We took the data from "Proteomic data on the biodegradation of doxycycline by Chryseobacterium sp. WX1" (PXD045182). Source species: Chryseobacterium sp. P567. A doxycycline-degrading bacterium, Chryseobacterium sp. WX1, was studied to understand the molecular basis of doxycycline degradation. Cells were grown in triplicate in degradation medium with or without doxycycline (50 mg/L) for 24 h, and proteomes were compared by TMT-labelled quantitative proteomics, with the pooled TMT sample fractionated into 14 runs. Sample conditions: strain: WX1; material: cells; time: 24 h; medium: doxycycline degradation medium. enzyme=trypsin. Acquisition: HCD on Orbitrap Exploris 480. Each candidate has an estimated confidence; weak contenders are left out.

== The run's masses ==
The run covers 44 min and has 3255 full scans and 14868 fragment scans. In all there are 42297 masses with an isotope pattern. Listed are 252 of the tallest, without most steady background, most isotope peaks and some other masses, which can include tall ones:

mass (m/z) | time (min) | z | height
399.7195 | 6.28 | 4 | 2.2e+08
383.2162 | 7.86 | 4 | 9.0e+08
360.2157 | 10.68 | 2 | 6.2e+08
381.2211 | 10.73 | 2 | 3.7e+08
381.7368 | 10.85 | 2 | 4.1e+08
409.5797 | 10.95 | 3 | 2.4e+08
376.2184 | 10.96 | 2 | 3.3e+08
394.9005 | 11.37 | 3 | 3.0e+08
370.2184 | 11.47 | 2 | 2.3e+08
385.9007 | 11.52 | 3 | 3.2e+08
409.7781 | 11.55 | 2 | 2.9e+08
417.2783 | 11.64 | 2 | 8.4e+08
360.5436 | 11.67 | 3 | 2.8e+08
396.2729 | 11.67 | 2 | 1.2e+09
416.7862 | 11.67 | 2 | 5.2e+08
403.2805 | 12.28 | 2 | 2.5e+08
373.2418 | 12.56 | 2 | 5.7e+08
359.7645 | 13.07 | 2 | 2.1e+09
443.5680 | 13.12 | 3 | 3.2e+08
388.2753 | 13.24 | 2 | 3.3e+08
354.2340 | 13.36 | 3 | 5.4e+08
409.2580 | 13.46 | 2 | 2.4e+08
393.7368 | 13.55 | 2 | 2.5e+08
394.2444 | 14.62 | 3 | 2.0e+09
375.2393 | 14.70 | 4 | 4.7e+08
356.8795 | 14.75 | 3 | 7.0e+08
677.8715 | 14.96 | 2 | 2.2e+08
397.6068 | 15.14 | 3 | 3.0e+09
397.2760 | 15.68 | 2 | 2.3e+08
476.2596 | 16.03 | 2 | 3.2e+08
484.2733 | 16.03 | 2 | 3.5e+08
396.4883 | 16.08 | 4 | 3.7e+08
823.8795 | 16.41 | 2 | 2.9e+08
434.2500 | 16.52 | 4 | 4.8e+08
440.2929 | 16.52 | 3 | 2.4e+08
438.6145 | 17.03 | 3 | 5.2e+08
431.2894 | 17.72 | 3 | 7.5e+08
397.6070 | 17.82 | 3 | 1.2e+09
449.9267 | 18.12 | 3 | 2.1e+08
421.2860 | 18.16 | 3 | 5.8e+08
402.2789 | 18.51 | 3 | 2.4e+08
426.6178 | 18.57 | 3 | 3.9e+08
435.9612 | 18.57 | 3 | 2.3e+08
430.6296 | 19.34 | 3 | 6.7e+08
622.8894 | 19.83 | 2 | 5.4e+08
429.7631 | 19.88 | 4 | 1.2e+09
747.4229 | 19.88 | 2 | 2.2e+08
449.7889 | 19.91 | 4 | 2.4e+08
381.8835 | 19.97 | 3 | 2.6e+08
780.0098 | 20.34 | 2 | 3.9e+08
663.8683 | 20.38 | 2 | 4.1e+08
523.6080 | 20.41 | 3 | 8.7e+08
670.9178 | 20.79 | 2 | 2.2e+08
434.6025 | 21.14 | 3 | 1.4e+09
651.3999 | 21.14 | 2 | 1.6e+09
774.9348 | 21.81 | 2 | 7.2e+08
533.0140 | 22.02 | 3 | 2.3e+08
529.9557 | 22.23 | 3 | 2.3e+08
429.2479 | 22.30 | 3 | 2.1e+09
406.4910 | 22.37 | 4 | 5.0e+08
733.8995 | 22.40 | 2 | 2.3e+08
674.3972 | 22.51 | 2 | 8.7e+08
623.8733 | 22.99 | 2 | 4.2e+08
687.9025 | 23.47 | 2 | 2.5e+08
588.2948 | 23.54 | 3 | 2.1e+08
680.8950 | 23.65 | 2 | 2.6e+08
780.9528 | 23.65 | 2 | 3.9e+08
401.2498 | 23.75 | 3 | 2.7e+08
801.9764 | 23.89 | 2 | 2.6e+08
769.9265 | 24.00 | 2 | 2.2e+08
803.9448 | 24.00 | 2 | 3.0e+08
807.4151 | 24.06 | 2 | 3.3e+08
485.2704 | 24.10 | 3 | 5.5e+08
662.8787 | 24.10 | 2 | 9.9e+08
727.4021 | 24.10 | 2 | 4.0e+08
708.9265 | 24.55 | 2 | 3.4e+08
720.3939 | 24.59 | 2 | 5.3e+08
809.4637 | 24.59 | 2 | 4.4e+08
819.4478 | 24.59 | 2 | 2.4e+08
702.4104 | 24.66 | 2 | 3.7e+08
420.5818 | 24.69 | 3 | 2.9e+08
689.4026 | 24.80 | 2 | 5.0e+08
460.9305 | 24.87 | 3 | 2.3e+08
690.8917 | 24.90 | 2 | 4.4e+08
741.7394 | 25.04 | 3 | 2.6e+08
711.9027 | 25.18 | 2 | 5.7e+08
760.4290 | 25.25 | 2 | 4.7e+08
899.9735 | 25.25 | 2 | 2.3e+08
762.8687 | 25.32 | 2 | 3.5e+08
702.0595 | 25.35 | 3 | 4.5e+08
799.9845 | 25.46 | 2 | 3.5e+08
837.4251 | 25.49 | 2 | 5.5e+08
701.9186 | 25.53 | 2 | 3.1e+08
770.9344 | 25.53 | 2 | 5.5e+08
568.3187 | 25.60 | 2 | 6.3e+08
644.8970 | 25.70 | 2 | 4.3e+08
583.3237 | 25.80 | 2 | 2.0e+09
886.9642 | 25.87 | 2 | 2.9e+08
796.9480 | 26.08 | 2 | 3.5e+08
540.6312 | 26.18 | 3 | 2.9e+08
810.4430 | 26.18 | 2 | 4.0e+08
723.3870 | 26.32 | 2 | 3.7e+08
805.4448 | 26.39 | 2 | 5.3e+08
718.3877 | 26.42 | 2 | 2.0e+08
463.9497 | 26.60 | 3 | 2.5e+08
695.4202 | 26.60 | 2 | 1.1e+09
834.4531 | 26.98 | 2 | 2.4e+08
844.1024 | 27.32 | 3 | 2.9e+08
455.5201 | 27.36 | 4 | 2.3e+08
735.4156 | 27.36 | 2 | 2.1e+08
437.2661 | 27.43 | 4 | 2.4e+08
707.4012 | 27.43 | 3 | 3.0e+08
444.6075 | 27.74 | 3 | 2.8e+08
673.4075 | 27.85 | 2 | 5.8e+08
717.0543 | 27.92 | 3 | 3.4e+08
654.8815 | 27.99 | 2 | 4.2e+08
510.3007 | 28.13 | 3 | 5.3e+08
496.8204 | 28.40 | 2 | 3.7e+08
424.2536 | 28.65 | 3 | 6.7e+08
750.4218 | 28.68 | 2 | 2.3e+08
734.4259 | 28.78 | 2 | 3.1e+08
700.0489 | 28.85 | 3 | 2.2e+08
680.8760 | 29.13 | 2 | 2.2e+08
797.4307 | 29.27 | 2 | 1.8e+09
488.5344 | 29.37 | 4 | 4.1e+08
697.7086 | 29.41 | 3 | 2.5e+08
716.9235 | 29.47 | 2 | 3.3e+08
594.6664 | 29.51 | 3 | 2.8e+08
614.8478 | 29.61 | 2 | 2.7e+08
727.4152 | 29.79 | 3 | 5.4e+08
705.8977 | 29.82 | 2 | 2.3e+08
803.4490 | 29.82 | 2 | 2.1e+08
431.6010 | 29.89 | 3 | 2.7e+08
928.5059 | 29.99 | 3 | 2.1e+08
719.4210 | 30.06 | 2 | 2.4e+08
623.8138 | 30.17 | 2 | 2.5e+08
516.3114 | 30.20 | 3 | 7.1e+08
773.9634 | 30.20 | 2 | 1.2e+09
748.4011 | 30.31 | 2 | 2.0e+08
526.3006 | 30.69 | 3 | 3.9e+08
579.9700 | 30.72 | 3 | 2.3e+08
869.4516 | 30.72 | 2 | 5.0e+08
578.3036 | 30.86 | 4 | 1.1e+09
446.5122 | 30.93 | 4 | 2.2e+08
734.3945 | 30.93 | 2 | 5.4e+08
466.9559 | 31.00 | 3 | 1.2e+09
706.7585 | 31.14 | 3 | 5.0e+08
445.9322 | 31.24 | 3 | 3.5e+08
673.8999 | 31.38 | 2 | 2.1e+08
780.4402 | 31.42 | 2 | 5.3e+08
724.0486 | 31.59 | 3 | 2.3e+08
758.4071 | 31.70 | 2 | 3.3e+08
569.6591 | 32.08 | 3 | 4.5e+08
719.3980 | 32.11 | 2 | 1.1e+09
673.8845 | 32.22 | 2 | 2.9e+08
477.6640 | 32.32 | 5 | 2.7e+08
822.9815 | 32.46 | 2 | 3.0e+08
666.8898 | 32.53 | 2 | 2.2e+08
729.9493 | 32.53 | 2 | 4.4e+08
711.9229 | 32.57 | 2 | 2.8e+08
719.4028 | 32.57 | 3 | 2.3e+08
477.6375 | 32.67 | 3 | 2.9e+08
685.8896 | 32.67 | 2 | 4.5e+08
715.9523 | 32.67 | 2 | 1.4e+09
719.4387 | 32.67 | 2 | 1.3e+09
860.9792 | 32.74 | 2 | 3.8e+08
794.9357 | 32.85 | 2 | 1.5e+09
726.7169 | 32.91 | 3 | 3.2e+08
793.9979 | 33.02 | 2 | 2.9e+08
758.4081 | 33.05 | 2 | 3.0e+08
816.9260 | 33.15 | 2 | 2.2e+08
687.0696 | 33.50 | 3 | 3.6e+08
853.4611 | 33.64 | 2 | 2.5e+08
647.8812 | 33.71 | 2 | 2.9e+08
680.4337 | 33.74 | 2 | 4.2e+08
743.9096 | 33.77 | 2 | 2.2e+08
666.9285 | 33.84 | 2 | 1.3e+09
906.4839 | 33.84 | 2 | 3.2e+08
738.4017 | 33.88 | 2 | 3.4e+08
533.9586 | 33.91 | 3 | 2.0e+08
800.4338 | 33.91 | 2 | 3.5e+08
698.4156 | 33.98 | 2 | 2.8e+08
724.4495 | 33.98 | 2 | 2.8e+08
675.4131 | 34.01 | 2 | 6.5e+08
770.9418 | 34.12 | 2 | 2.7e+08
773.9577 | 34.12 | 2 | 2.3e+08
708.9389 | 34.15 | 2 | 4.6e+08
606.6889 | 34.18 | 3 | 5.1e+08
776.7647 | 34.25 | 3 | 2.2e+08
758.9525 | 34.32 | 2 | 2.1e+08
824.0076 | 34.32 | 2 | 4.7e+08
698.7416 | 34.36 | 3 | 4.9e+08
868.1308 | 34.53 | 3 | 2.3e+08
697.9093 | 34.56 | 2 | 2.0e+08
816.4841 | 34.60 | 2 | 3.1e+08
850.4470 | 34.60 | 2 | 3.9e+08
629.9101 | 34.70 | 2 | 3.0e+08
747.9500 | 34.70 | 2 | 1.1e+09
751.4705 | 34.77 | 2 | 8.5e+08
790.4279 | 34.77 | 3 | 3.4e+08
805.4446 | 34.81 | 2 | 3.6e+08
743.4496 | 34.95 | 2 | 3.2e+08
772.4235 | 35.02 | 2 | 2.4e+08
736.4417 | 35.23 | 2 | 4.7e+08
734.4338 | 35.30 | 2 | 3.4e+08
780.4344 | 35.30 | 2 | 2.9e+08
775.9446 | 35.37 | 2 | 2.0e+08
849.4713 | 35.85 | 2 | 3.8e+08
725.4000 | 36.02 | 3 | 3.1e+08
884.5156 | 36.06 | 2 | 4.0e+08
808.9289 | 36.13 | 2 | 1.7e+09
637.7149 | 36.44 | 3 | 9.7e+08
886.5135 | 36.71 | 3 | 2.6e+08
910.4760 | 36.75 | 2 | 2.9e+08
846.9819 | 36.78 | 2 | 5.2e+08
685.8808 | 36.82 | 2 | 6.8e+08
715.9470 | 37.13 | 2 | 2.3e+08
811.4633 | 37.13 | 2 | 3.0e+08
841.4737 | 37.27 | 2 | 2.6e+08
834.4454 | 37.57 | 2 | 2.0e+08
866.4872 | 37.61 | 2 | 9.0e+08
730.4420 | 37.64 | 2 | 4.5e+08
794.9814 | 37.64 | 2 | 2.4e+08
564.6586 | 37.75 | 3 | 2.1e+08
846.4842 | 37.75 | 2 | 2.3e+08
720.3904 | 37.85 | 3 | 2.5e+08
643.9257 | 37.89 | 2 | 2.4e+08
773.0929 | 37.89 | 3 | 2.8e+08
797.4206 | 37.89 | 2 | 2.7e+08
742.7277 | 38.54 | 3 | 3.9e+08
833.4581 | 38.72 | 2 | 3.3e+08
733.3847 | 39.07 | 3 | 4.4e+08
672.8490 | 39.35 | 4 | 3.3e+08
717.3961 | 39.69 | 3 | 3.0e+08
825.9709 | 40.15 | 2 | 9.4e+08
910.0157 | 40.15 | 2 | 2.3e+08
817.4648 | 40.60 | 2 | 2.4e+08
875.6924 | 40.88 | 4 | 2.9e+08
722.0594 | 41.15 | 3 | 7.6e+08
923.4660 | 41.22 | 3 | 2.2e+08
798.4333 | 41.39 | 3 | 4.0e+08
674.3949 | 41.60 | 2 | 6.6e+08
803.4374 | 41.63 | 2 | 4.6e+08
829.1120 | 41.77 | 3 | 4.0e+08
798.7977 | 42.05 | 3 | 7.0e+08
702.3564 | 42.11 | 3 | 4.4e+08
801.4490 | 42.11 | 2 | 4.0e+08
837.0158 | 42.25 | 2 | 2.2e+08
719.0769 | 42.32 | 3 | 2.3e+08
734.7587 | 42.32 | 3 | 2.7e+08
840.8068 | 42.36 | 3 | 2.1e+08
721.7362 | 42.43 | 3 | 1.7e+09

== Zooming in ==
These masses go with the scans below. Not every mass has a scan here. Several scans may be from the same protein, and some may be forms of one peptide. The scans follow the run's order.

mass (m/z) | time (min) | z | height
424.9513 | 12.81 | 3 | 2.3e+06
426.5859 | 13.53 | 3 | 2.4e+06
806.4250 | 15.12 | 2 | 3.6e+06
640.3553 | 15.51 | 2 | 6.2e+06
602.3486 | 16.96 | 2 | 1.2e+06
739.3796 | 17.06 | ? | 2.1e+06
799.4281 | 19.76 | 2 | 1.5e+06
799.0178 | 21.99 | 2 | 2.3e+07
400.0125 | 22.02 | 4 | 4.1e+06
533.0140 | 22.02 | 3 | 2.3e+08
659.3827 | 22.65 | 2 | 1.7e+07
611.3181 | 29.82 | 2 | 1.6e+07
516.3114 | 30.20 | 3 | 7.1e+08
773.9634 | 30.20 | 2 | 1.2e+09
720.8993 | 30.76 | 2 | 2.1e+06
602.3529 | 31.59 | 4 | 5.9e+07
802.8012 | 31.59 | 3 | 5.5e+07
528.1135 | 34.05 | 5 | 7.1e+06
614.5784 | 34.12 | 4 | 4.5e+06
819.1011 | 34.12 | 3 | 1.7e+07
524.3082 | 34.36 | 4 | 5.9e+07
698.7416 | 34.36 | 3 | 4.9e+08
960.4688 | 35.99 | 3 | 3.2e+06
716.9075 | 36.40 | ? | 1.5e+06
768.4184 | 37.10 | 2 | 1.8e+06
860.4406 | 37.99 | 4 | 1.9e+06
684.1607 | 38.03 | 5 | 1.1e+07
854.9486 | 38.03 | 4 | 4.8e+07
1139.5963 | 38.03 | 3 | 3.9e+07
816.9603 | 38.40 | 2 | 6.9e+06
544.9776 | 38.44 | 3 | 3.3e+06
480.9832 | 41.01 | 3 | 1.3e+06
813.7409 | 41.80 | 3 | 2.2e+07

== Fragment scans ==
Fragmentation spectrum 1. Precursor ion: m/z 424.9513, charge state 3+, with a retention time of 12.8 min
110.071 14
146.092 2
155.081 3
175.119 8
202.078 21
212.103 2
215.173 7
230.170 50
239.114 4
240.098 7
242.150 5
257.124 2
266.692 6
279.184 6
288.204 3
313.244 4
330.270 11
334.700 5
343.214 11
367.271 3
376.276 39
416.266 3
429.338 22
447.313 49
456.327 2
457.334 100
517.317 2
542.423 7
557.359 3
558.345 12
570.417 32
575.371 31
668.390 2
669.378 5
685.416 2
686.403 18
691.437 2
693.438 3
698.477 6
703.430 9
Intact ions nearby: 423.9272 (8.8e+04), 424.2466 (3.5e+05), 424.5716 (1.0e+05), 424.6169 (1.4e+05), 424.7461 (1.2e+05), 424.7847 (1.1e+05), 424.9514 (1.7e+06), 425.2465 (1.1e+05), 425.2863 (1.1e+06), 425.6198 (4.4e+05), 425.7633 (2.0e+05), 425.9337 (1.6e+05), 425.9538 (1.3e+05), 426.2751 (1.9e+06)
Peak annotations: 376.276 (y1); 447.313 (y2); 575.371 (y3); 703.430 (y4); 457.334 (b2); 570.417 (b3); 698.477 (b4); 557.359 (y3-18); 558.345 (y3-17); 685.416 (y4-18); 686.403 (y4-17); 330.270 (a1); 429.338 (a2); 542.423 (a3); 242.150 (internal-IQ); 257.124 (internal-QQ); 230.170 (tag ion)
Candidate: K(+229.16)VIQQAK(+229.16)
Estimated confidence: 75%
Next best: (+229.16)-KVIQQAK(+229.16) (confidence 10%)
The doubt is over which residue is modified.
Protein: Biopolymer transporter ExbD (EU348_01925, A0A411DI18, Chryseobacterium indologenes)

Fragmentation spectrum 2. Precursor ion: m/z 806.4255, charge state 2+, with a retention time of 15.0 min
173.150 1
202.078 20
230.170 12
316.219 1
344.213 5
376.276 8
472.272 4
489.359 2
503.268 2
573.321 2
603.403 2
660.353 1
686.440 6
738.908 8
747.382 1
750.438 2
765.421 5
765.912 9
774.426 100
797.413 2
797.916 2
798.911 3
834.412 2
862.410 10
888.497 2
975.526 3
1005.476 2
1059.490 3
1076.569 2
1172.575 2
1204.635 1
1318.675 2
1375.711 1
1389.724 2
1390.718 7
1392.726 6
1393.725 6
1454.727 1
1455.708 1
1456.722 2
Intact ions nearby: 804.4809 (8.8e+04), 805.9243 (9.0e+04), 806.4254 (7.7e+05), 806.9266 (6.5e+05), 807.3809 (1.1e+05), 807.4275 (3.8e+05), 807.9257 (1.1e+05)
Peak annotations: 376.276 (y1); 489.359 (y2); 603.403 (y3); 750.438 (y4); 344.213 (b1); 472.272 (b2); 573.321 (b3); 660.353 (b4); 747.382 (b5); 862.410 (b6); 686.440 (y4-64); 888.497 (y6-64); 975.526 (y7-64); 1204.635 (y9-64); 1059.490 (b8-64); 1172.575 (b9-64); 316.219 (a1); 834.412 (a6); 774.426 (prec-64(2+)); 797.413 (prec-18(2+)); 797.916 (prec-17(2+)); 230.170 (tag ion)
Candidate: (+229.16)-NQTSSDM(+15.99)NIK(+229.16)
Estimated confidence: 99%
Next best: -
Protein: Uncharacterized protein (EU348_20175, A0A411DSN5, Chryseobacterium indologenes)

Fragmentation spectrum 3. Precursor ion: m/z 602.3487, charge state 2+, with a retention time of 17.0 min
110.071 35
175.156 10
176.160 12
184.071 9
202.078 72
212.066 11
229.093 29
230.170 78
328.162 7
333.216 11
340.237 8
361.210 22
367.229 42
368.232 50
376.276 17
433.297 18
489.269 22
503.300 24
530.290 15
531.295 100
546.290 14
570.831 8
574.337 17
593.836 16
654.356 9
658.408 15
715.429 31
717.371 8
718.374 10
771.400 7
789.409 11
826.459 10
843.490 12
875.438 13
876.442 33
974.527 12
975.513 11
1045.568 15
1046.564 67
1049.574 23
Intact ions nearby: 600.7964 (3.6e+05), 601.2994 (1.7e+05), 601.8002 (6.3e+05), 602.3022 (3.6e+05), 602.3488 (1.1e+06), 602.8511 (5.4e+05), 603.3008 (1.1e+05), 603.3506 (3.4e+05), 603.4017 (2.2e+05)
Peak annotations: 376.276 (y1); 433.297 (y2); 658.408 (y4); 715.429 (y5); 843.490 (y6); 361.210 (b1); 489.269 (b2); 546.290 (b3); 771.400 (b5); 826.459 (y6-17); 333.216 (a1); 593.836 (prec-17(2+)); 230.170 (tag ion)
Candidate: (+229.16)-MQGPQGK(+229.16)
Estimated confidence: 98%
Next best: -
Protein: Signal recognition particle protein (ffh, A0A1Z3W0T6, Chryseobacterium indologenes)

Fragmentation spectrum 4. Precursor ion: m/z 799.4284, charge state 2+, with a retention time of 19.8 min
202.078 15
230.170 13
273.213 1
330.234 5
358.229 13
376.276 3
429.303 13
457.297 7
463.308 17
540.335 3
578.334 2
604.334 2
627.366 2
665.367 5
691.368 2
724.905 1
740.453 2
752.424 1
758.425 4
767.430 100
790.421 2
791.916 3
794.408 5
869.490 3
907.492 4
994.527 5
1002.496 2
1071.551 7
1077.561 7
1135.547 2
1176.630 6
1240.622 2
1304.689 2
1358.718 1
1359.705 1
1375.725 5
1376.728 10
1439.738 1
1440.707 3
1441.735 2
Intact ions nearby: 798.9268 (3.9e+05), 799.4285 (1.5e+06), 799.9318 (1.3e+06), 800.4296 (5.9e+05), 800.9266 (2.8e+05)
Peak annotations: 376.276 (y1); 463.308 (y2); 578.334 (y3); 665.367 (y4); 794.408 (y5); 907.492 (y6); 994.527 (y7); 1240.622 (y9); 358.229 (b1); 457.297 (b2); 604.334 (b3); 691.368 (b4); 1135.547 (b8); 1077.561 (y8-64); 1176.630 (y9-64); 540.335 (b3-64); 627.366 (b4-64); 740.453 (b5-64); 869.490 (b6-64); 1071.551 (b8-64); 330.234 (a1); 429.303 (a2); 767.430 (prec-64(2+)); 790.421 (prec-18(2+)); 230.170 (tag ion)
Candidate: (+229.16)-QVM(+15.99)SIESDSK(+229.16)
Estimated confidence: 99%
Next best: -
Protein: Tryptophan--tRNA ligase (trpS, A0A411DNV6, Chryseobacterium indologenes)

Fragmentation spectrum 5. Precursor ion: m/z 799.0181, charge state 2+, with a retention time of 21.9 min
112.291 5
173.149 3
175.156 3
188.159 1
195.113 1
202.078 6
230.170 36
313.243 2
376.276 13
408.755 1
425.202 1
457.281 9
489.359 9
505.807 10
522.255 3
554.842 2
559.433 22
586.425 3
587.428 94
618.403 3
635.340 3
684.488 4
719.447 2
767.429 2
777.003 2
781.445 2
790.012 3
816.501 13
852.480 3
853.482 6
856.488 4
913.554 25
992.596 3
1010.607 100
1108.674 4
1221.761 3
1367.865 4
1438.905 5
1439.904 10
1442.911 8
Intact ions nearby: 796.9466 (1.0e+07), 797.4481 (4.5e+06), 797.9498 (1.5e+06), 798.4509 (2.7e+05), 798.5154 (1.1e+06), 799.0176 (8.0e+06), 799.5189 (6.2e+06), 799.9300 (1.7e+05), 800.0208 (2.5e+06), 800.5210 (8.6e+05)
Peak annotations: 376.276 (y1); 489.359 (y2); 618.403 (y3); 719.447 (y4); 816.501 (y5); 408.755 (y5(2+)); 913.554 (y6); 457.281 (y6(2+)); 1010.607 (y7); 505.807 (y7(2+)); 587.428 (b1); 1108.674 (b6); 554.842 (b6(2+)); 1221.761 (b7); 992.596 (y7-18); 559.433 (a1); 790.012 (prec-18(2+)); 195.113 (internal-PP); 425.202 (internal-PPTE); 522.255 (internal-PPPTE); 635.340 (internal-PPPTEI); 230.170 (tag ion)
Candidate: (+229.16)-K(+229.16)PPPTEIK(+229.16)
Estimated confidence: 99%
Next best: -
Protein: Biopolymer transporter ExbD (EU348_01925, A0A411DI18, Chryseobacterium indologenes)

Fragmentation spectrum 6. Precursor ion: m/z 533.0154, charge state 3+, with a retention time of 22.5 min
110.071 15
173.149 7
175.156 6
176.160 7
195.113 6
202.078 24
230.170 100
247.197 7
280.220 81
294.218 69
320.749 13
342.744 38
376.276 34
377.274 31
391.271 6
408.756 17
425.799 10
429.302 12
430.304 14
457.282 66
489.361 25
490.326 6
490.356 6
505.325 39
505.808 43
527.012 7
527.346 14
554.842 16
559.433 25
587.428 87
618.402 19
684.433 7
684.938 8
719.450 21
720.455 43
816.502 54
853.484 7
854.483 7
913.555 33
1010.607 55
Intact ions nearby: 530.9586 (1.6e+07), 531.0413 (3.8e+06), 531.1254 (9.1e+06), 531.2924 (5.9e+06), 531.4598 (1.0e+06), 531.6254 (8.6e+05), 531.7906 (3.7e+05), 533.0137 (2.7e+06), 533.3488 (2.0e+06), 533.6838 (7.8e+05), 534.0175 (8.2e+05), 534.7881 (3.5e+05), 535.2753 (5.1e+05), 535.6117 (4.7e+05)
Same neutral mass as scan 5, at another charge. Shared peaks include that scan's y3, y4, y5, y5(2+), y6, y6(2+), y7 and y7(2+).
Peak annotations: 376.276 (y1); 489.361 (y2); 618.402 (y3); 719.450 (y4); 816.502 (y5); 408.756 (y5(2+)); 913.555 (y6); 457.282 (y6(2+)); 1010.607 (y7); 505.808 (y7(2+)); 587.428 (b1); 294.218 (b1(2+)); 342.744 (b2(2+)); 391.271 (b3(2+)); 490.326 (b5(2+)); 554.842 (b6(2+)); 559.433 (a1); 527.012 (prec-18(3+)); 195.113 (internal-PP); 230.170 (tag ion); 527.346 (prec-18(3+)+i)
Candidate: (+229.16)-K(+229.16)PPPTEIK(+229.16)
Estimated confidence: 99%
Next best: -
Protein: Biopolymer transporter ExbD (EU348_01925, A0A411DI18, Chryseobacterium indologenes)

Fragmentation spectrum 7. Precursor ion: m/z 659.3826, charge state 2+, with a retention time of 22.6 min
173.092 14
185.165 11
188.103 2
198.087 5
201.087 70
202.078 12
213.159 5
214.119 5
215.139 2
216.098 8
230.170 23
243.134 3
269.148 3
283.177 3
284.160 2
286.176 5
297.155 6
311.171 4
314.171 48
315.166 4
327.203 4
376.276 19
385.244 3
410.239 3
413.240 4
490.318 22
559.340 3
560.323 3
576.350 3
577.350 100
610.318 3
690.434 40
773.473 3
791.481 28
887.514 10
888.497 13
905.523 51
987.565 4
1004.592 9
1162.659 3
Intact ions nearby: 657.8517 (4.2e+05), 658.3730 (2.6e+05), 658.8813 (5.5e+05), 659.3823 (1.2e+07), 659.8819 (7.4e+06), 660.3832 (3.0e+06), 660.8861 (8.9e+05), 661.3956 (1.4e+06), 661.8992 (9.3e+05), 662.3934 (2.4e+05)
Peak annotations: 376.276 (y1); 490.318 (y2); 577.350 (y3); 690.434 (y4); 791.481 (y5); 905.523 (y6); 1004.592 (y7); 559.340 (y8(2+)); 201.087 (b2); 314.171 (b3); 413.240 (b4); 560.323 (y3-17); 773.473 (y5-18); 887.514 (y6-18); 888.497 (y6-17); 987.565 (y7-17); 610.318 (b6-18); 173.092 (a2); 286.176 (a3); 385.244 (a4); 185.165 (internal-LV-28); 188.103 (internal-NT-28); 198.087 (internal-NT-18); 213.159 (internal-LV); 214.119 (internal-VN); 215.139 (internal-TI); 216.098 (internal-NT); 243.134 (internal-EL); 297.155 (internal-VNT-18); 315.166 (internal-VNT); 327.203 (internal-LVN); 230.170 (tag ion)
Candidate: AELVNTISNK(+229.16)
Estimated confidence: 99%
Next best: -
Protein: DNA-binding protein (AOB46_16145, A0A0N0ZTD9, Chryseobacterium indologenes)

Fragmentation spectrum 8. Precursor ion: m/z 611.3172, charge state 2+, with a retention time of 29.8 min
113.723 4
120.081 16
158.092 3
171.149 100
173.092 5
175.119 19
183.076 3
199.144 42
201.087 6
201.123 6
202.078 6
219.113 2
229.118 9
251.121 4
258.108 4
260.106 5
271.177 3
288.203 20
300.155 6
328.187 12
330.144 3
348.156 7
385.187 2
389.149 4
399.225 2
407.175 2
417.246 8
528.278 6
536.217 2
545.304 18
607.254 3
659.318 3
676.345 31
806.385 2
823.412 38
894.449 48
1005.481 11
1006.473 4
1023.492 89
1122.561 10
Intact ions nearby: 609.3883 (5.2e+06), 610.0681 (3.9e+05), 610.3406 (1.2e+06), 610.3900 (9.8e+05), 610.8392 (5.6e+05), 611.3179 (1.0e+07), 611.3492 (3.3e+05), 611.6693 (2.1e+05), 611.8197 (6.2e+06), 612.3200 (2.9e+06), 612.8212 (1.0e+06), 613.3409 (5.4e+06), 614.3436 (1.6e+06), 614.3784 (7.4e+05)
Peak annotations: 175.119 (y1); 288.203 (y2); 417.246 (y3); 545.304 (y4); 676.345 (y5); 823.412 (y6); 894.449 (y7); 1023.492 (y8); 1122.561 (y9); 199.144 (b2); 328.187 (b3); 399.225 (b4); 158.092 (y1-17); 271.177 (y2-17); 806.385 (y6-17); 1005.481 (y8-18); 1006.473 (y8-17); 528.278 (b5-18); 659.318 (b6-18); 171.149 (a2); 173.092 (internal-EA-28); 183.076 (internal-EA-18); 201.087 (internal-EA); 201.123 (internal-VE-28); 219.113 (internal-AF); 229.118 (internal-VE); 258.108 (internal-QE); 260.106 (internal-MQ); 300.155 (internal-VEA); 330.144 (internal-EAF-18); 348.156 (internal-EAF); 389.149 (internal-MQE); 407.175 (internal-FMQ); 536.217 (internal-FMQE); 120.081 (Imm-F)
Candidate: VVEAFMQEIR
Estimated confidence: 99%
Next best: -
Protein: DNA-binding protein (AOB46_16145, A0A0N0ZTD9, Chryseobacterium indologenes)

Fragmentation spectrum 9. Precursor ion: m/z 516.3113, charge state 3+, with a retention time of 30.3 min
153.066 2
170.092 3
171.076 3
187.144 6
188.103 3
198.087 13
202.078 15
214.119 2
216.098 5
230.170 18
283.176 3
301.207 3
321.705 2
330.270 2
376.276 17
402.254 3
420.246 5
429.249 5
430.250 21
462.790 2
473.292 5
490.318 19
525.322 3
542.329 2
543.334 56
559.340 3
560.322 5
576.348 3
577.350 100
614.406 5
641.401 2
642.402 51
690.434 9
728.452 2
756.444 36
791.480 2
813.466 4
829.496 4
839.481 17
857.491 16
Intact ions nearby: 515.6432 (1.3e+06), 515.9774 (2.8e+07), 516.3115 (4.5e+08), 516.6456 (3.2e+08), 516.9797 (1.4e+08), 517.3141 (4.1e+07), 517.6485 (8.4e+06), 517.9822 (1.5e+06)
Relative to scan 7, the neutral mass is about 229.16 Da heavier. Recurring here: scan 7's y1, y2, y3, y4, y5 and y8(2+). Shifted by that mass: that scan's b2 to 430.250, b3 to 543.334, b4 to 642.402.
Peak annotations: 376.276 (y1); 490.318 (y2); 577.350 (y3); 690.434 (y4); 791.480 (y5); 559.340 (y8(2+)); 301.207 (b1); 430.250 (b2); 543.334 (b3); 642.402 (b4); 756.444 (b5); 857.491 (b6); 473.292 (y2-17); 560.322 (y3-17); 525.322 (b3-18); 839.481 (b6-18); 402.254 (a2); 614.406 (a4); 728.452 (a5); 829.496 (a6); 188.103 (internal-NT-28); 198.087 (internal-NT-18); 214.119 (internal-VN); 216.098 (internal-NT); 230.170 (tag ion)
Candidate: (+229.16)-AELVNTISNK(+229.16)
Estimated confidence: 99%
Next best: -
Protein: DNA-binding protein (AOB46_16145, A0A0N0ZTD9, Chryseobacterium indologenes)

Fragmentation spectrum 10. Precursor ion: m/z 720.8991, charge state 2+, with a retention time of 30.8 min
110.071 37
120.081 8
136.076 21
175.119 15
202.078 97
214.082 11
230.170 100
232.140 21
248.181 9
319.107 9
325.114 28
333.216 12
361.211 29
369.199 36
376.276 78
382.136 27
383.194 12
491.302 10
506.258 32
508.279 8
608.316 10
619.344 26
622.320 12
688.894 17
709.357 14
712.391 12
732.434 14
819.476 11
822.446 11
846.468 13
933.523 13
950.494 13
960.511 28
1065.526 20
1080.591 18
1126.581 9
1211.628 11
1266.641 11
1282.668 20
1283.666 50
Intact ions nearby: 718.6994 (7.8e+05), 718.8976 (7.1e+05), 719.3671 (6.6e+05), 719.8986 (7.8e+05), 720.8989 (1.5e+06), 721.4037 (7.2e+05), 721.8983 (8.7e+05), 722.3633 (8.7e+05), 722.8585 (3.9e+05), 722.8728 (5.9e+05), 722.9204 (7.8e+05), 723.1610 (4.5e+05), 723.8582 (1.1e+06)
Peak annotations: 376.276 (y1); 491.302 (y2); 732.434 (y4); 819.476 (y5); 933.523 (y6); 1080.591 (y7); 361.211 (b1); 508.279 (b2); 622.320 (b3); 709.357 (b4); 822.446 (b5); 950.494 (b6); 1065.526 (b7); 333.216 (a1); 712.391 (prec-17(2+)); 120.081 (Imm-F); 230.170 (tag ion)
Candidate: (+229.16)-MFNSLQDK(+229.16)
Estimated confidence: 99%
Next best: -
Protein: Signal recognition particle protein (ffh, A0A1Z3W0T6, Chryseobacterium indologenes)

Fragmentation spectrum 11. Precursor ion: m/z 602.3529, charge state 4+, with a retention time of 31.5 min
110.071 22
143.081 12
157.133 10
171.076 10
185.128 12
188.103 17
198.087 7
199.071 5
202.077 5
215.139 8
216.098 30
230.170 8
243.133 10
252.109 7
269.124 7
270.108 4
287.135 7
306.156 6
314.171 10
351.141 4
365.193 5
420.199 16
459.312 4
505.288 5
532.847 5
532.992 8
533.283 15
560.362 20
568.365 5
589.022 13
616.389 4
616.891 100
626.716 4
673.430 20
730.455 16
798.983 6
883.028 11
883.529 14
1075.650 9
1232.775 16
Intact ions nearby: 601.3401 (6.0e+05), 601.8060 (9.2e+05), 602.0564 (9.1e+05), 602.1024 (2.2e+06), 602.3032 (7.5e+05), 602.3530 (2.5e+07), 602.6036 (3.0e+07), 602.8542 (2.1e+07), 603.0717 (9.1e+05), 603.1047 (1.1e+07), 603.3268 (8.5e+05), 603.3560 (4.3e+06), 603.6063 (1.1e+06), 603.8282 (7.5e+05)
Peak annotations: 560.362 (y3); 459.312 (y4(2+)); 532.847 (y5(2+)); 568.365 (y6(2+)); 1232.775 (y7); 616.891 (y7(2+)); 673.430 (y8(2+)); 730.455 (y9(2+)); 798.983 (y10(2+)); 532.992 (y10(3+)); 883.028 (y12(2+)); 589.022 (y12(3+)); 626.716 (y13(3+)); 216.098 (b2); 287.135 (b3); 198.087 (b2-18); 199.071 (b2-17); 269.124 (b3-18); 270.108 (b3-17); 188.103 (a2); 157.133 (internal-AI-28); 185.128 (internal-AI); 215.139 (internal-IE-28); 243.133 (internal-IE); 252.109 (internal-HN); 306.156 (internal-PAH); 314.171 (internal-AIE); 365.193 (internal-HNI); 420.199 (internal-PAHN); 533.283 (internal-PAHNI); 110.071 (Imm-H); 230.170 (tag ion); 883.529 (y12(2+)+i)
Candidate: NTAIEIPAHNIPAFK(+229.16)PSK(+229.16)
Estimated confidence: 99%
Next best: -
Protein: DNA-binding protein (AOB46_16145, A0A0N0ZTD9, Chryseobacterium indologenes)

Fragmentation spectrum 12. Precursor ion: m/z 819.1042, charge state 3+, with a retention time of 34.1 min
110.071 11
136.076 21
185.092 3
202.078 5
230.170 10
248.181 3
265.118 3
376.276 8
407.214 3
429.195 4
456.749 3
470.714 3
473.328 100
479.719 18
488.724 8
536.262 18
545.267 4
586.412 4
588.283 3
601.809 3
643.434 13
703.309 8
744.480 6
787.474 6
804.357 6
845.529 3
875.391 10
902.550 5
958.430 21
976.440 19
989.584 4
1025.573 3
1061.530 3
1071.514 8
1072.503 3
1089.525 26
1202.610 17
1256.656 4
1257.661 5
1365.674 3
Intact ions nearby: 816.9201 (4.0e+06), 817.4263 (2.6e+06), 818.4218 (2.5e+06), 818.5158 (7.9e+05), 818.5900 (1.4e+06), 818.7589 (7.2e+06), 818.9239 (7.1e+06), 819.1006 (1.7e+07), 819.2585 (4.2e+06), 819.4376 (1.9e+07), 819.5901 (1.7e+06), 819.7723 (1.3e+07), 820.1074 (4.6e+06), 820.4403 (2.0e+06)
Peak annotations: 376.276 (y1); 473.328 (y2); 586.412 (y3); 643.434 (y4); 744.480 (y5); 845.529 (y6); 902.550 (y7); 989.584 (y8); 588.283 (b3); 703.309 (b4); 804.357 (b5); 875.391 (b6); 976.440 (b7); 1089.525 (b8); 1202.610 (b9); 1365.674 (b10); 958.430 (b7-18); 1071.514 (b8-18); 1072.503 (b8-17); 1061.530 (a8); 265.118 (internal-YT); 136.076 (Imm-Y); 230.170 (tag ion)
Candidate: (+229.16)-ENDDTATLIYTSGTTGIPK(+229.16)
Estimated confidence: 99%
Next best: -
Protein: Long-chain fatty acid--CoA ligase (EU348_03695, A0A411DJ28, Chryseobacterium indologenes)

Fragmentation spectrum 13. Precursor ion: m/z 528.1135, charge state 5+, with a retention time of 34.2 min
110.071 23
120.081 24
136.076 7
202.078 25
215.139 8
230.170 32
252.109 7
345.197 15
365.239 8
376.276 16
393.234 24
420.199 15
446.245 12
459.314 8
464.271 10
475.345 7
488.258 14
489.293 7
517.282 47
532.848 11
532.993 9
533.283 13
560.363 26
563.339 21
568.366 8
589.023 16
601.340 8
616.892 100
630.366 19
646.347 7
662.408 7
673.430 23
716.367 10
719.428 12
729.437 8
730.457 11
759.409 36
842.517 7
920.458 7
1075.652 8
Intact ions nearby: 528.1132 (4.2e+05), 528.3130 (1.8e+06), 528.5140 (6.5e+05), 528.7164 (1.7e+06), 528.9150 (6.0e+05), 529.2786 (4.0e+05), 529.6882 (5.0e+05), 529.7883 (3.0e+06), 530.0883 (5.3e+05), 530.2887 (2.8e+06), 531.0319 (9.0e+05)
Relative to scan 11, this peptide measures about 230.15 Da heavier. The peaks in common include that scan's y4(2+), y5(2+), y6(2+), y7(2+), y8(2+), y9(2+), y10(3+) and y12(3+). Moved by the same mass: scan 11's b2 to 446.245, b3 to 517.282.
Peak annotations: 376.276 (y1); 560.363 (y3); 459.314 (y4(2+)); 532.848 (y5(2+)); 568.366 (y6(2+)); 616.892 (y7(2+)); 673.430 (y8(2+)); 730.457 (y9(2+)); 532.993 (y10(3+)); 589.023 (y12(3+)); 345.197 (b1); 446.245 (b2); 517.282 (b3); 630.366 (b4); 759.409 (b5); 646.347 (b10(2+)); 252.109 (internal-HN); 420.199 (internal-PAHN); 533.283 (internal-PAHNI); 110.071 (Imm-H); 120.081 (Imm-F); 230.170 (tag ion)
Candidate: (+229.16)-N(+0.98)TAIEIPAHNIPAFK(+229.16)PSK(+229.16)
Estimated confidence: 99%
Next best: -
Protein: DNA-binding protein (AOB46_16145, A0A0N0ZTD9, Chryseobacterium indologenes)

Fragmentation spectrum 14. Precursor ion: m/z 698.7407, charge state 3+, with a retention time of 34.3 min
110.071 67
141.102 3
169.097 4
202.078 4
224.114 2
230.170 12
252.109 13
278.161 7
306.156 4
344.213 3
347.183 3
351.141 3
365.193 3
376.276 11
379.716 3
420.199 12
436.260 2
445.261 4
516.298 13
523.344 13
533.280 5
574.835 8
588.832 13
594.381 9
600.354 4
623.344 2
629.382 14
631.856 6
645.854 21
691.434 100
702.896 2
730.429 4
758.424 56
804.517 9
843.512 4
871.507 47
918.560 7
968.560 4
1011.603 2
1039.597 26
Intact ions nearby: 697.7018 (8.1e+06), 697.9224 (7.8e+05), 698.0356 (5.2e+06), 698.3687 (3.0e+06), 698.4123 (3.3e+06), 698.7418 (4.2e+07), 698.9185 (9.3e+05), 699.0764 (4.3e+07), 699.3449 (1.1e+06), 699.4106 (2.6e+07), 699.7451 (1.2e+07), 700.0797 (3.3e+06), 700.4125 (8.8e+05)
Peak annotations: 376.276 (y1); 523.344 (y2); 594.381 (y3); 691.434 (y4); 804.517 (y5); 918.560 (y6); 344.213 (b1); 445.261 (b2); 516.298 (b3); 629.382 (b4); 758.424 (b5); 871.507 (b6); 968.560 (b7); 1039.597 (b8); 588.832 (b9(2+)); 645.854 (b10(2+)); 730.429 (a5); 843.512 (a6); 1011.603 (a8); 141.102 (internal-PA-28); 169.097 (internal-PA); 224.114 (internal-HN-28); 252.109 (internal-HN); 306.156 (internal-PAH); 365.193 (internal-HNI); 420.199 (internal-PAHN); 533.280 (internal-PAHNI); 110.071 (Imm-H); 230.170 (tag ion)
Candidate: (+229.16)-NTAIEIPAHNIPAFK(+229.16)
Estimated confidence: 99%
Next best: -
Protein: DNA-binding protein (AOB46_16145, A0A0N0ZTD9, Chryseobacterium indologenes)

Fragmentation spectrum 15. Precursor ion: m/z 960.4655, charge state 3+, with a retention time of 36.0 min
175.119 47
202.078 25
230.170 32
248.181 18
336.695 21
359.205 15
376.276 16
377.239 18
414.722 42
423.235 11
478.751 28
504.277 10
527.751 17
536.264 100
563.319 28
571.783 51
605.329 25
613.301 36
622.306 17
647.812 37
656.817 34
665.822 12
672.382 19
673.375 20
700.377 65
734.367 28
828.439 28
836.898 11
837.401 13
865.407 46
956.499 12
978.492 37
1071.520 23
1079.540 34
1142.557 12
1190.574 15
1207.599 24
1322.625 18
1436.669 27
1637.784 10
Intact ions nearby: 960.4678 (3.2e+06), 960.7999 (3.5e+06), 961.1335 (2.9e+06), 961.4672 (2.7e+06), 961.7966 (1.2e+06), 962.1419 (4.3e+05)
Peak annotations: 175.119 (y1); 504.277 (y4); 605.329 (y5); 734.367 (y6); 865.407 (y7); 978.492 (y8); 1079.540 (y9); 1207.599 (y10); 1322.625 (y11); 1436.669 (y12); 377.239 (b1); 563.319 (b2); 700.377 (b3); 828.439 (b4); 414.722 (b4(2+)); 956.499 (b5); 478.751 (b5(2+)); 1071.520 (b6); 536.264 (b6(2+)); 1142.557 (b7); 571.783 (b7(2+)); 622.306 (b8(2+)); 665.822 (b9(2+)); 836.898 (b12(2+)); 1190.574 (y10-17); 527.751 (b6-17(2+)); 613.301 (b8-18(2+)); 656.817 (b9-18(2+)); 672.382 (a3); 230.170 (tag ion); 837.401 (b12(2+)+i)
Candidate: (+229.16)-FWHQQDATSLNDQTLMETTLDR
Estimated confidence: 99%
Next best: -
Protein: Biopolymer transporter ExbD (EU348_01925, A0A411DI18, Chryseobacterium indologenes)

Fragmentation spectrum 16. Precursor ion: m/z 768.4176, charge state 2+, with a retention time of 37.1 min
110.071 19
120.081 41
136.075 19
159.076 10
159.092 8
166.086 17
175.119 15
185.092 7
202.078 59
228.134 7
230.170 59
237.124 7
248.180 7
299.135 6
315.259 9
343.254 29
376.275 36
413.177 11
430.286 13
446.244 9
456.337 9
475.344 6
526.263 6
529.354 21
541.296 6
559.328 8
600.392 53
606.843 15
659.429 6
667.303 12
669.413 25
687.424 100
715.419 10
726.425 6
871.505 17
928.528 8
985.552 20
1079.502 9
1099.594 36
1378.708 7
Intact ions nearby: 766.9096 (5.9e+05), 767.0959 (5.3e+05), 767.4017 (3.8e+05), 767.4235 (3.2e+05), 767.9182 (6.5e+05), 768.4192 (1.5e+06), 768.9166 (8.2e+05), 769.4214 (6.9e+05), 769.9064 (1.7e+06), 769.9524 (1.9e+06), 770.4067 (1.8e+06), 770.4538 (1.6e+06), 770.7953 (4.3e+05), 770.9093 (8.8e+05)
Peak annotations: 166.086 (y1); 237.124 (y2); 343.254 (b1); 430.286 (b2); 529.354 (b3); 600.392 (b4); 687.424 (b5); 871.505 (b7); 928.528 (b8); 985.552 (b9); 1099.594 (b10); 669.413 (b5-18); 315.259 (a1); 659.429 (a5); 159.076 (internal-AS); 185.092 (internal-SP); 228.134 (internal-NL); 299.135 (internal-PSGG); 413.177 (internal-PSGGN); 526.263 (internal-PSGGNL); 120.081 (Imm-F); 230.170 (tag ion)
Candidate: (+229.16)-ISVASPSGGNLSAF
Estimated confidence: 99%
Next best: -
Protein: Uncharacterized protein (EU348_20175, A0A411DSN5, Chryseobacterium indologenes)

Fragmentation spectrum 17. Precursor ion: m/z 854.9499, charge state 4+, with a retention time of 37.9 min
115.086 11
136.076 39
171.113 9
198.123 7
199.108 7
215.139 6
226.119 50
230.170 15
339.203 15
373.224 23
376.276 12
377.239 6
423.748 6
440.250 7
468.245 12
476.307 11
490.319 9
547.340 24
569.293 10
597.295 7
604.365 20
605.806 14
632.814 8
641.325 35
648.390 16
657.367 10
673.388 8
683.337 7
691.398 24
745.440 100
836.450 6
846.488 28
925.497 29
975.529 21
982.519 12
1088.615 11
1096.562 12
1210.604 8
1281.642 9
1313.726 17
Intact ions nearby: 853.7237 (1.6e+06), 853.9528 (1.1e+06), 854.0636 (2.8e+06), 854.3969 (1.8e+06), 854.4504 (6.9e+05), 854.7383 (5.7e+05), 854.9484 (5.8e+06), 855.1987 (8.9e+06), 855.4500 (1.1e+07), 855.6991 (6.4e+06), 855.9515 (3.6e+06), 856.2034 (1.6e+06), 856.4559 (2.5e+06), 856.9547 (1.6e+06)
Peak annotations: 376.276 (y1); 490.319 (y2); 547.340 (y3); 648.390 (y4); 745.440 (y5); 373.224 (y5(2+)); 846.488 (y6); 423.748 (y6(2+)); 975.529 (y7); 1088.615 (y8); 1313.726 (y10); 657.367 (y10(2+)); 377.239 (b1); 476.307 (b2); 604.365 (b3); 691.398 (b4); 925.497 (b6); 982.519 (b7); 1096.562 (b8); 1210.604 (b9); 1281.642 (b10); 673.388 (b4-18); 836.450 (b5-18); 171.113 (internal-TP-28); 198.123 (internal-PQ-28); 199.108 (internal-TP); 215.139 (internal-IT); 226.119 (internal-PQ); 339.203 (internal-PQI); 440.250 (internal-ITPQ); 468.245 (internal-PQIE); 569.293 (internal-PQIET); 136.076 (Imm-Y); 230.170 (tag ion)
Candidate: (+229.16)-FVQSYAGNNATGSSYLITPQIETPTGNK(+229.16)
Estimated confidence: 99%
Next best: -
Protein: T9SS type A sorting domain-containing protein (EU348_08875, A0A411DLN2, Chryseobacterium indologenes)

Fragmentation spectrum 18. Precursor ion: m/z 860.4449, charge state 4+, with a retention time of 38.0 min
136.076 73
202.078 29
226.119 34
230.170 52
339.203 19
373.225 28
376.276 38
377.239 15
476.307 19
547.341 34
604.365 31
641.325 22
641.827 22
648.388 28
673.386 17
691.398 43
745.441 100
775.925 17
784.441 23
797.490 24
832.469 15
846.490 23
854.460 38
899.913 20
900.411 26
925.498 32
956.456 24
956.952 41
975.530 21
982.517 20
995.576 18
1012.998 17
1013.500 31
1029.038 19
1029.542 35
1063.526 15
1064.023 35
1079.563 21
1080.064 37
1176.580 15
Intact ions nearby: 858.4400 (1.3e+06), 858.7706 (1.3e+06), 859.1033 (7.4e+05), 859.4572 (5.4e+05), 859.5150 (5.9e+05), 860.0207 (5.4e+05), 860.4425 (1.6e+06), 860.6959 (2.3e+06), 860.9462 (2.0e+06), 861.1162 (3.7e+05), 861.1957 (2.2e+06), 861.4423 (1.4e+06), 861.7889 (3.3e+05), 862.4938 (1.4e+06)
Against scan 17, this peptide measures about 21.98 Da heavier. Shared peaks include scan 17's b6, b7, y1, y3, y4, y5, y5(2+) and y6.
Peak annotations: 376.276 (y1); 547.341 (y3); 648.388 (y4); 745.441 (y5); 373.225 (y5(2+)); 846.490 (y6); 1029.038 (y17(2+)); 1079.563 (y18(2+)); 377.239 (b1); 476.307 (b2); 604.365 (b3); 691.398 (b4); 854.460 (b5); 925.498 (b6); 982.517 (b7); 673.386 (b4-18); 226.119 (internal-PQ); 339.203 (internal-PQI); 136.076 (Imm-Y); 230.170 (tag ion); 1029.542 (y17(2+)+i); 1080.064 (y18(2+)+i)
Candidate: (+229.16)-FVQSYAGNNATGSSYLITPQIETPTGNK(+229.16) with a sodium ion in place of a proton (+21.982 Da); the site is not settled
Estimated confidence: 90%
Next best: -
Protein: T9SS type A sorting domain-containing protein (EU348_08875, A0A411DLN2, Chryseobacterium indologenes)

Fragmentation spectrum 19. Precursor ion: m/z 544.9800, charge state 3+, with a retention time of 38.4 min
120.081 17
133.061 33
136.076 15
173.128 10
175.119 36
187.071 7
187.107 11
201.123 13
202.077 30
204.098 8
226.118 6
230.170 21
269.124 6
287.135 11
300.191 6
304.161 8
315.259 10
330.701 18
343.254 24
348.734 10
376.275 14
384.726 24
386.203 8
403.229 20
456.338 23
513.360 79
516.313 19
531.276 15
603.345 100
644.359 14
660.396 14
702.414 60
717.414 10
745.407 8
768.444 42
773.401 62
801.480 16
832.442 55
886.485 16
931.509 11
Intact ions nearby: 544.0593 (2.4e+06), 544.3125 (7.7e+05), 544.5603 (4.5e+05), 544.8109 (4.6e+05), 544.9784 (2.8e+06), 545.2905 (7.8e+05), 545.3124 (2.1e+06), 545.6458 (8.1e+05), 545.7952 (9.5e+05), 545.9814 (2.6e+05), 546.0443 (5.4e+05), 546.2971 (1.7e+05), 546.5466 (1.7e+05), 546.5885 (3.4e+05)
Peak annotations: 175.119 (y1); 304.161 (y2); 403.229 (y3); 516.313 (y4); 603.345 (y5); 702.414 (y6); 801.480 (y7); 343.254 (b1); 456.338 (b2); 513.360 (b3); 660.396 (b4); 717.414 (b5); 832.442 (b6); 931.509 (b7); 287.135 (y2-17); 386.203 (y3-17); 768.444 (b6-64); 315.259 (a1); 173.128 (internal-SL-28); 187.107 (internal-VS); 201.123 (internal-SL); 300.191 (internal-VSL); 230.170 (tag ion)
Candidate: (+229.16)-ILGM(+15.99)GDVVSLVER
Estimated confidence: 99%
Next best: -
Protein: Signal recognition particle protein (ffh, A0A1Z3W0T6, Chryseobacterium indologenes)

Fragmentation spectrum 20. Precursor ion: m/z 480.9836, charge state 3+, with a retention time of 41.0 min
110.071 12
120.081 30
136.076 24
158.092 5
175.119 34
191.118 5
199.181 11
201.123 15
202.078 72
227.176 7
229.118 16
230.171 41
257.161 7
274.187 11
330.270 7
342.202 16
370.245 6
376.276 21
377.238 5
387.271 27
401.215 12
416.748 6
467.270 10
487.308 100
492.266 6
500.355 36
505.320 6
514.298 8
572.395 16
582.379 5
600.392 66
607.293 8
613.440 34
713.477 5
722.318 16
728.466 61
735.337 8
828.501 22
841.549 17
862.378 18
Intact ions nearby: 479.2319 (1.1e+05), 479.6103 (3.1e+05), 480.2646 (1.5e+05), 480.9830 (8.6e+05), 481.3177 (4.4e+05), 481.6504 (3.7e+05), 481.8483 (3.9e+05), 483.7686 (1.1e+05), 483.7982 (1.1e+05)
Peak annotations: 175.119 (y1); 274.187 (y2); 387.271 (y3); 500.355 (y4); 613.440 (y5); 728.466 (y6); 841.549 (y7); 487.308 (b2); 600.392 (b3); 713.477 (b4); 828.501 (b5); 158.092 (y1-17); 257.161 (y2-17); 370.245 (y3-17); 582.379 (b3-18); 330.270 (a1); 572.395 (a3); 199.181 (internal-LL-28); 201.123 (internal-LD-28); 227.176 (internal-LL); 229.118 (internal-LD); 342.202 (internal-LLD); 230.171 (tag ion)
Candidate: K(+229.16)ELLDLILVR
Estimated confidence: 98%
Next best: -
Protein: Tryptophan--tRNA ligase (trpS, A0A411DNV6, Chryseobacterium indologenes)

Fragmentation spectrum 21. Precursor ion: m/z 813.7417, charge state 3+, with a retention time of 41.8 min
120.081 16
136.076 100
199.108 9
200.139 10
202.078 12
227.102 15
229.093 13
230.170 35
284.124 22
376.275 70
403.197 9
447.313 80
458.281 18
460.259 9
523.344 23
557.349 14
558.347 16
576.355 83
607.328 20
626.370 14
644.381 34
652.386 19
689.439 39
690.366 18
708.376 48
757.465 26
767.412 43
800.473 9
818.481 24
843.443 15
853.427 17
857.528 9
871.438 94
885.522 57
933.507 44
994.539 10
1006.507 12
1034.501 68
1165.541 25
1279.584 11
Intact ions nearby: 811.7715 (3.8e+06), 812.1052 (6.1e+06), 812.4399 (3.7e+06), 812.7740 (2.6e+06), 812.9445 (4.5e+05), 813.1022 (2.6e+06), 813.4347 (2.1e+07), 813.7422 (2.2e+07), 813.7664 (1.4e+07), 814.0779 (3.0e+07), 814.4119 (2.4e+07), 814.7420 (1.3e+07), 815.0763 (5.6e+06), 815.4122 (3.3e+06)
Peak annotations: none made
Candidate: no peptide assigned

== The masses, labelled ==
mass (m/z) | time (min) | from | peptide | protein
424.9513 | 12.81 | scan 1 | K(+229.16)VIQQAK(+229.16) (site uncertain) | Biopolymer transporter ExbD (A0A411DI18)
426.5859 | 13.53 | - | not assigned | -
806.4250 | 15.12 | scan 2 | (+229.16)-NQTSSDM(+15.99)NIK(+229.16) | Uncharacterized protein (A0A411DSN5)
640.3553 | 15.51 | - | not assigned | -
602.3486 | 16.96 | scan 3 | (+229.16)-MQGPQGK(+229.16) | ffh
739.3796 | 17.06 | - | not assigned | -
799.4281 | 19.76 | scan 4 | (+229.16)-QVM(+15.99)SIESDSK(+229.16) | trpS
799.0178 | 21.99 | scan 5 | (+229.16)-K(+229.16)PPPTEIK(+229.16) | Biopolymer transporter ExbD (A0A411DI18)
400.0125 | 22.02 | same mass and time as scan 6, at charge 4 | (+229.16)-K(+229.16)PPPTEIK(+229.16) | Biopolymer transporter ExbD (A0A411DI18)
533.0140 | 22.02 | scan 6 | (+229.16)-K(+229.16)PPPTEIK(+229.16) | Biopolymer transporter ExbD (A0A411DI18)
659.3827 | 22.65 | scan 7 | AELVNTISNK(+229.16) | DNA-binding protein (A0A0N0ZTD9)
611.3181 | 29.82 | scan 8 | VVEAFMQEIR | DNA-binding protein (A0A0N0ZTD9)
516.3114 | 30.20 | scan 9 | (+229.16)-AELVNTISNK(+229.16) | DNA-binding protein (A0A0N0ZTD9)
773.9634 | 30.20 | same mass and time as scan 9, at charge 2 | (+229.16)-AELVNTISNK(+229.16) | DNA-binding protein (A0A0N0ZTD9)
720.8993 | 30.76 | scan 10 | (+229.16)-MFNSLQDK(+229.16) | ffh
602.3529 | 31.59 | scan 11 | NTAIEIPAHNIPAFK(+229.16)PSK(+229.16) | DNA-binding protein (A0A0N0ZTD9)
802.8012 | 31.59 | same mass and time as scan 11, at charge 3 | NTAIEIPAHNIPAFK(+229.16)PSK(+229.16) | DNA-binding protein (A0A0N0ZTD9)
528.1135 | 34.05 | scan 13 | (+229.16)-N(+0.98)TAIEIPAHNIPAFK(+229.16)PSK(+229.16) | DNA-binding protein (A0A0N0ZTD9)
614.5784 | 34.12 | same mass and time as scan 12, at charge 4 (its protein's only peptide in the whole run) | (+229.16)-ENDDTATLIYTSGTTGIPK(+229.16) | Long-chain fatty acid--CoA ligase (A0A411DJ28) (rests on one peptide)
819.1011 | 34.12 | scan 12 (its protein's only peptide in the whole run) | (+229.16)-ENDDTATLIYTSGTTGIPK(+229.16) | Long-chain fatty acid--CoA ligase (A0A411DJ28) (rests on one peptide)
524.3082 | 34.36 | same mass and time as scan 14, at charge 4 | (+229.16)-NTAIEIPAHNIPAFK(+229.16) | DNA-binding protein (A0A0N0ZTD9)
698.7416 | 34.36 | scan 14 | (+229.16)-NTAIEIPAHNIPAFK(+229.16) | DNA-binding protein (A0A0N0ZTD9)
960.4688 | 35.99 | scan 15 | (+229.16)-FWHQQDATSLNDQTLMETTLDR | Biopolymer transporter ExbD (A0A411DI18)
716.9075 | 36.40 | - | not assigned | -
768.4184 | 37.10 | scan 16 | (+229.16)-ISVASPSGGNLSAF | Uncharacterized protein (A0A411DSN5)
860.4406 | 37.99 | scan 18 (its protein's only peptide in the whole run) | (+229.16)-FVQSYAGNNATGSSYLITPQIETPTGNK(+229.16), carrying a sodium ion in place of a proton (+21.982 Da) at an undetermined site | T9SS type A sorting domain-containing protein (A0A411DLN2) (rests on one peptide)
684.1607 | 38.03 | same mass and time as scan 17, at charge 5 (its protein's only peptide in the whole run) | (+229.16)-FVQSYAGNNATGSSYLITPQIETPTGNK(+229.16) | T9SS type A sorting domain-containing protein (A0A411DLN2) (rests on one peptide)
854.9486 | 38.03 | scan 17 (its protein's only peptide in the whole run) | (+229.16)-FVQSYAGNNATGSSYLITPQIETPTGNK(+229.16) | T9SS type A sorting domain-containing protein (A0A411DLN2) (rests on one peptide)
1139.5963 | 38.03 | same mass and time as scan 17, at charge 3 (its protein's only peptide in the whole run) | (+229.16)-FVQSYAGNNATGSSYLITPQIETPTGNK(+229.16) | T9SS type A sorting domain-containing protein (A0A411DLN2) (rests on one peptide)
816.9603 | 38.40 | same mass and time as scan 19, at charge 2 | (+229.16)-ILGM(+15.99)GDVVSLVER | ffh
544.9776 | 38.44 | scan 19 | (+229.16)-ILGM(+15.99)GDVVSLVER | ffh
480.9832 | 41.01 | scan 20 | K(+229.16)ELLDLILVR | trpS
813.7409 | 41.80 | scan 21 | not assigned | -

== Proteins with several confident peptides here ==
- Scans 1, 5, 6 and 15: 3 peptides of Biopolymer transporter ExbD (EU348_01925, A0A411DI18, Chryseobacterium indologenes). These scans cover residues 67-74, 90-111 and 116-122 of its 189 residues.
- Scans 2 and 16: 2 peptides of Uncharacterized protein (EU348_20175, A0A411DSN5, Chryseobacterium indologenes). These scans cover residues 78-91 and 150-159 of its 170 residues.
- Scans 3, 10 and 19: 3 peptides of Signal recognition particle protein (ffh, A0A1Z3W0T6, Chryseobacterium indologenes). These scans cover residues 1-8, 293-305 and 426-432 of its 453 residues.
- Scans 4 and 20: 2 peptides of Tryptophan--tRNA ligase (trpS, A0A411DNV6, Chryseobacterium indologenes). These scans cover residues 213-222 and 267-276 of its 322 residues.
- Scans 7, 8, 9, 11, 13 and 14: 4 peptides of DNA-binding protein (AOB46_16145, A0A0N0ZTD9, Chryseobacterium indologenes). These scans cover residues 4-13, 24-33 and 66-83 of its 96 residues.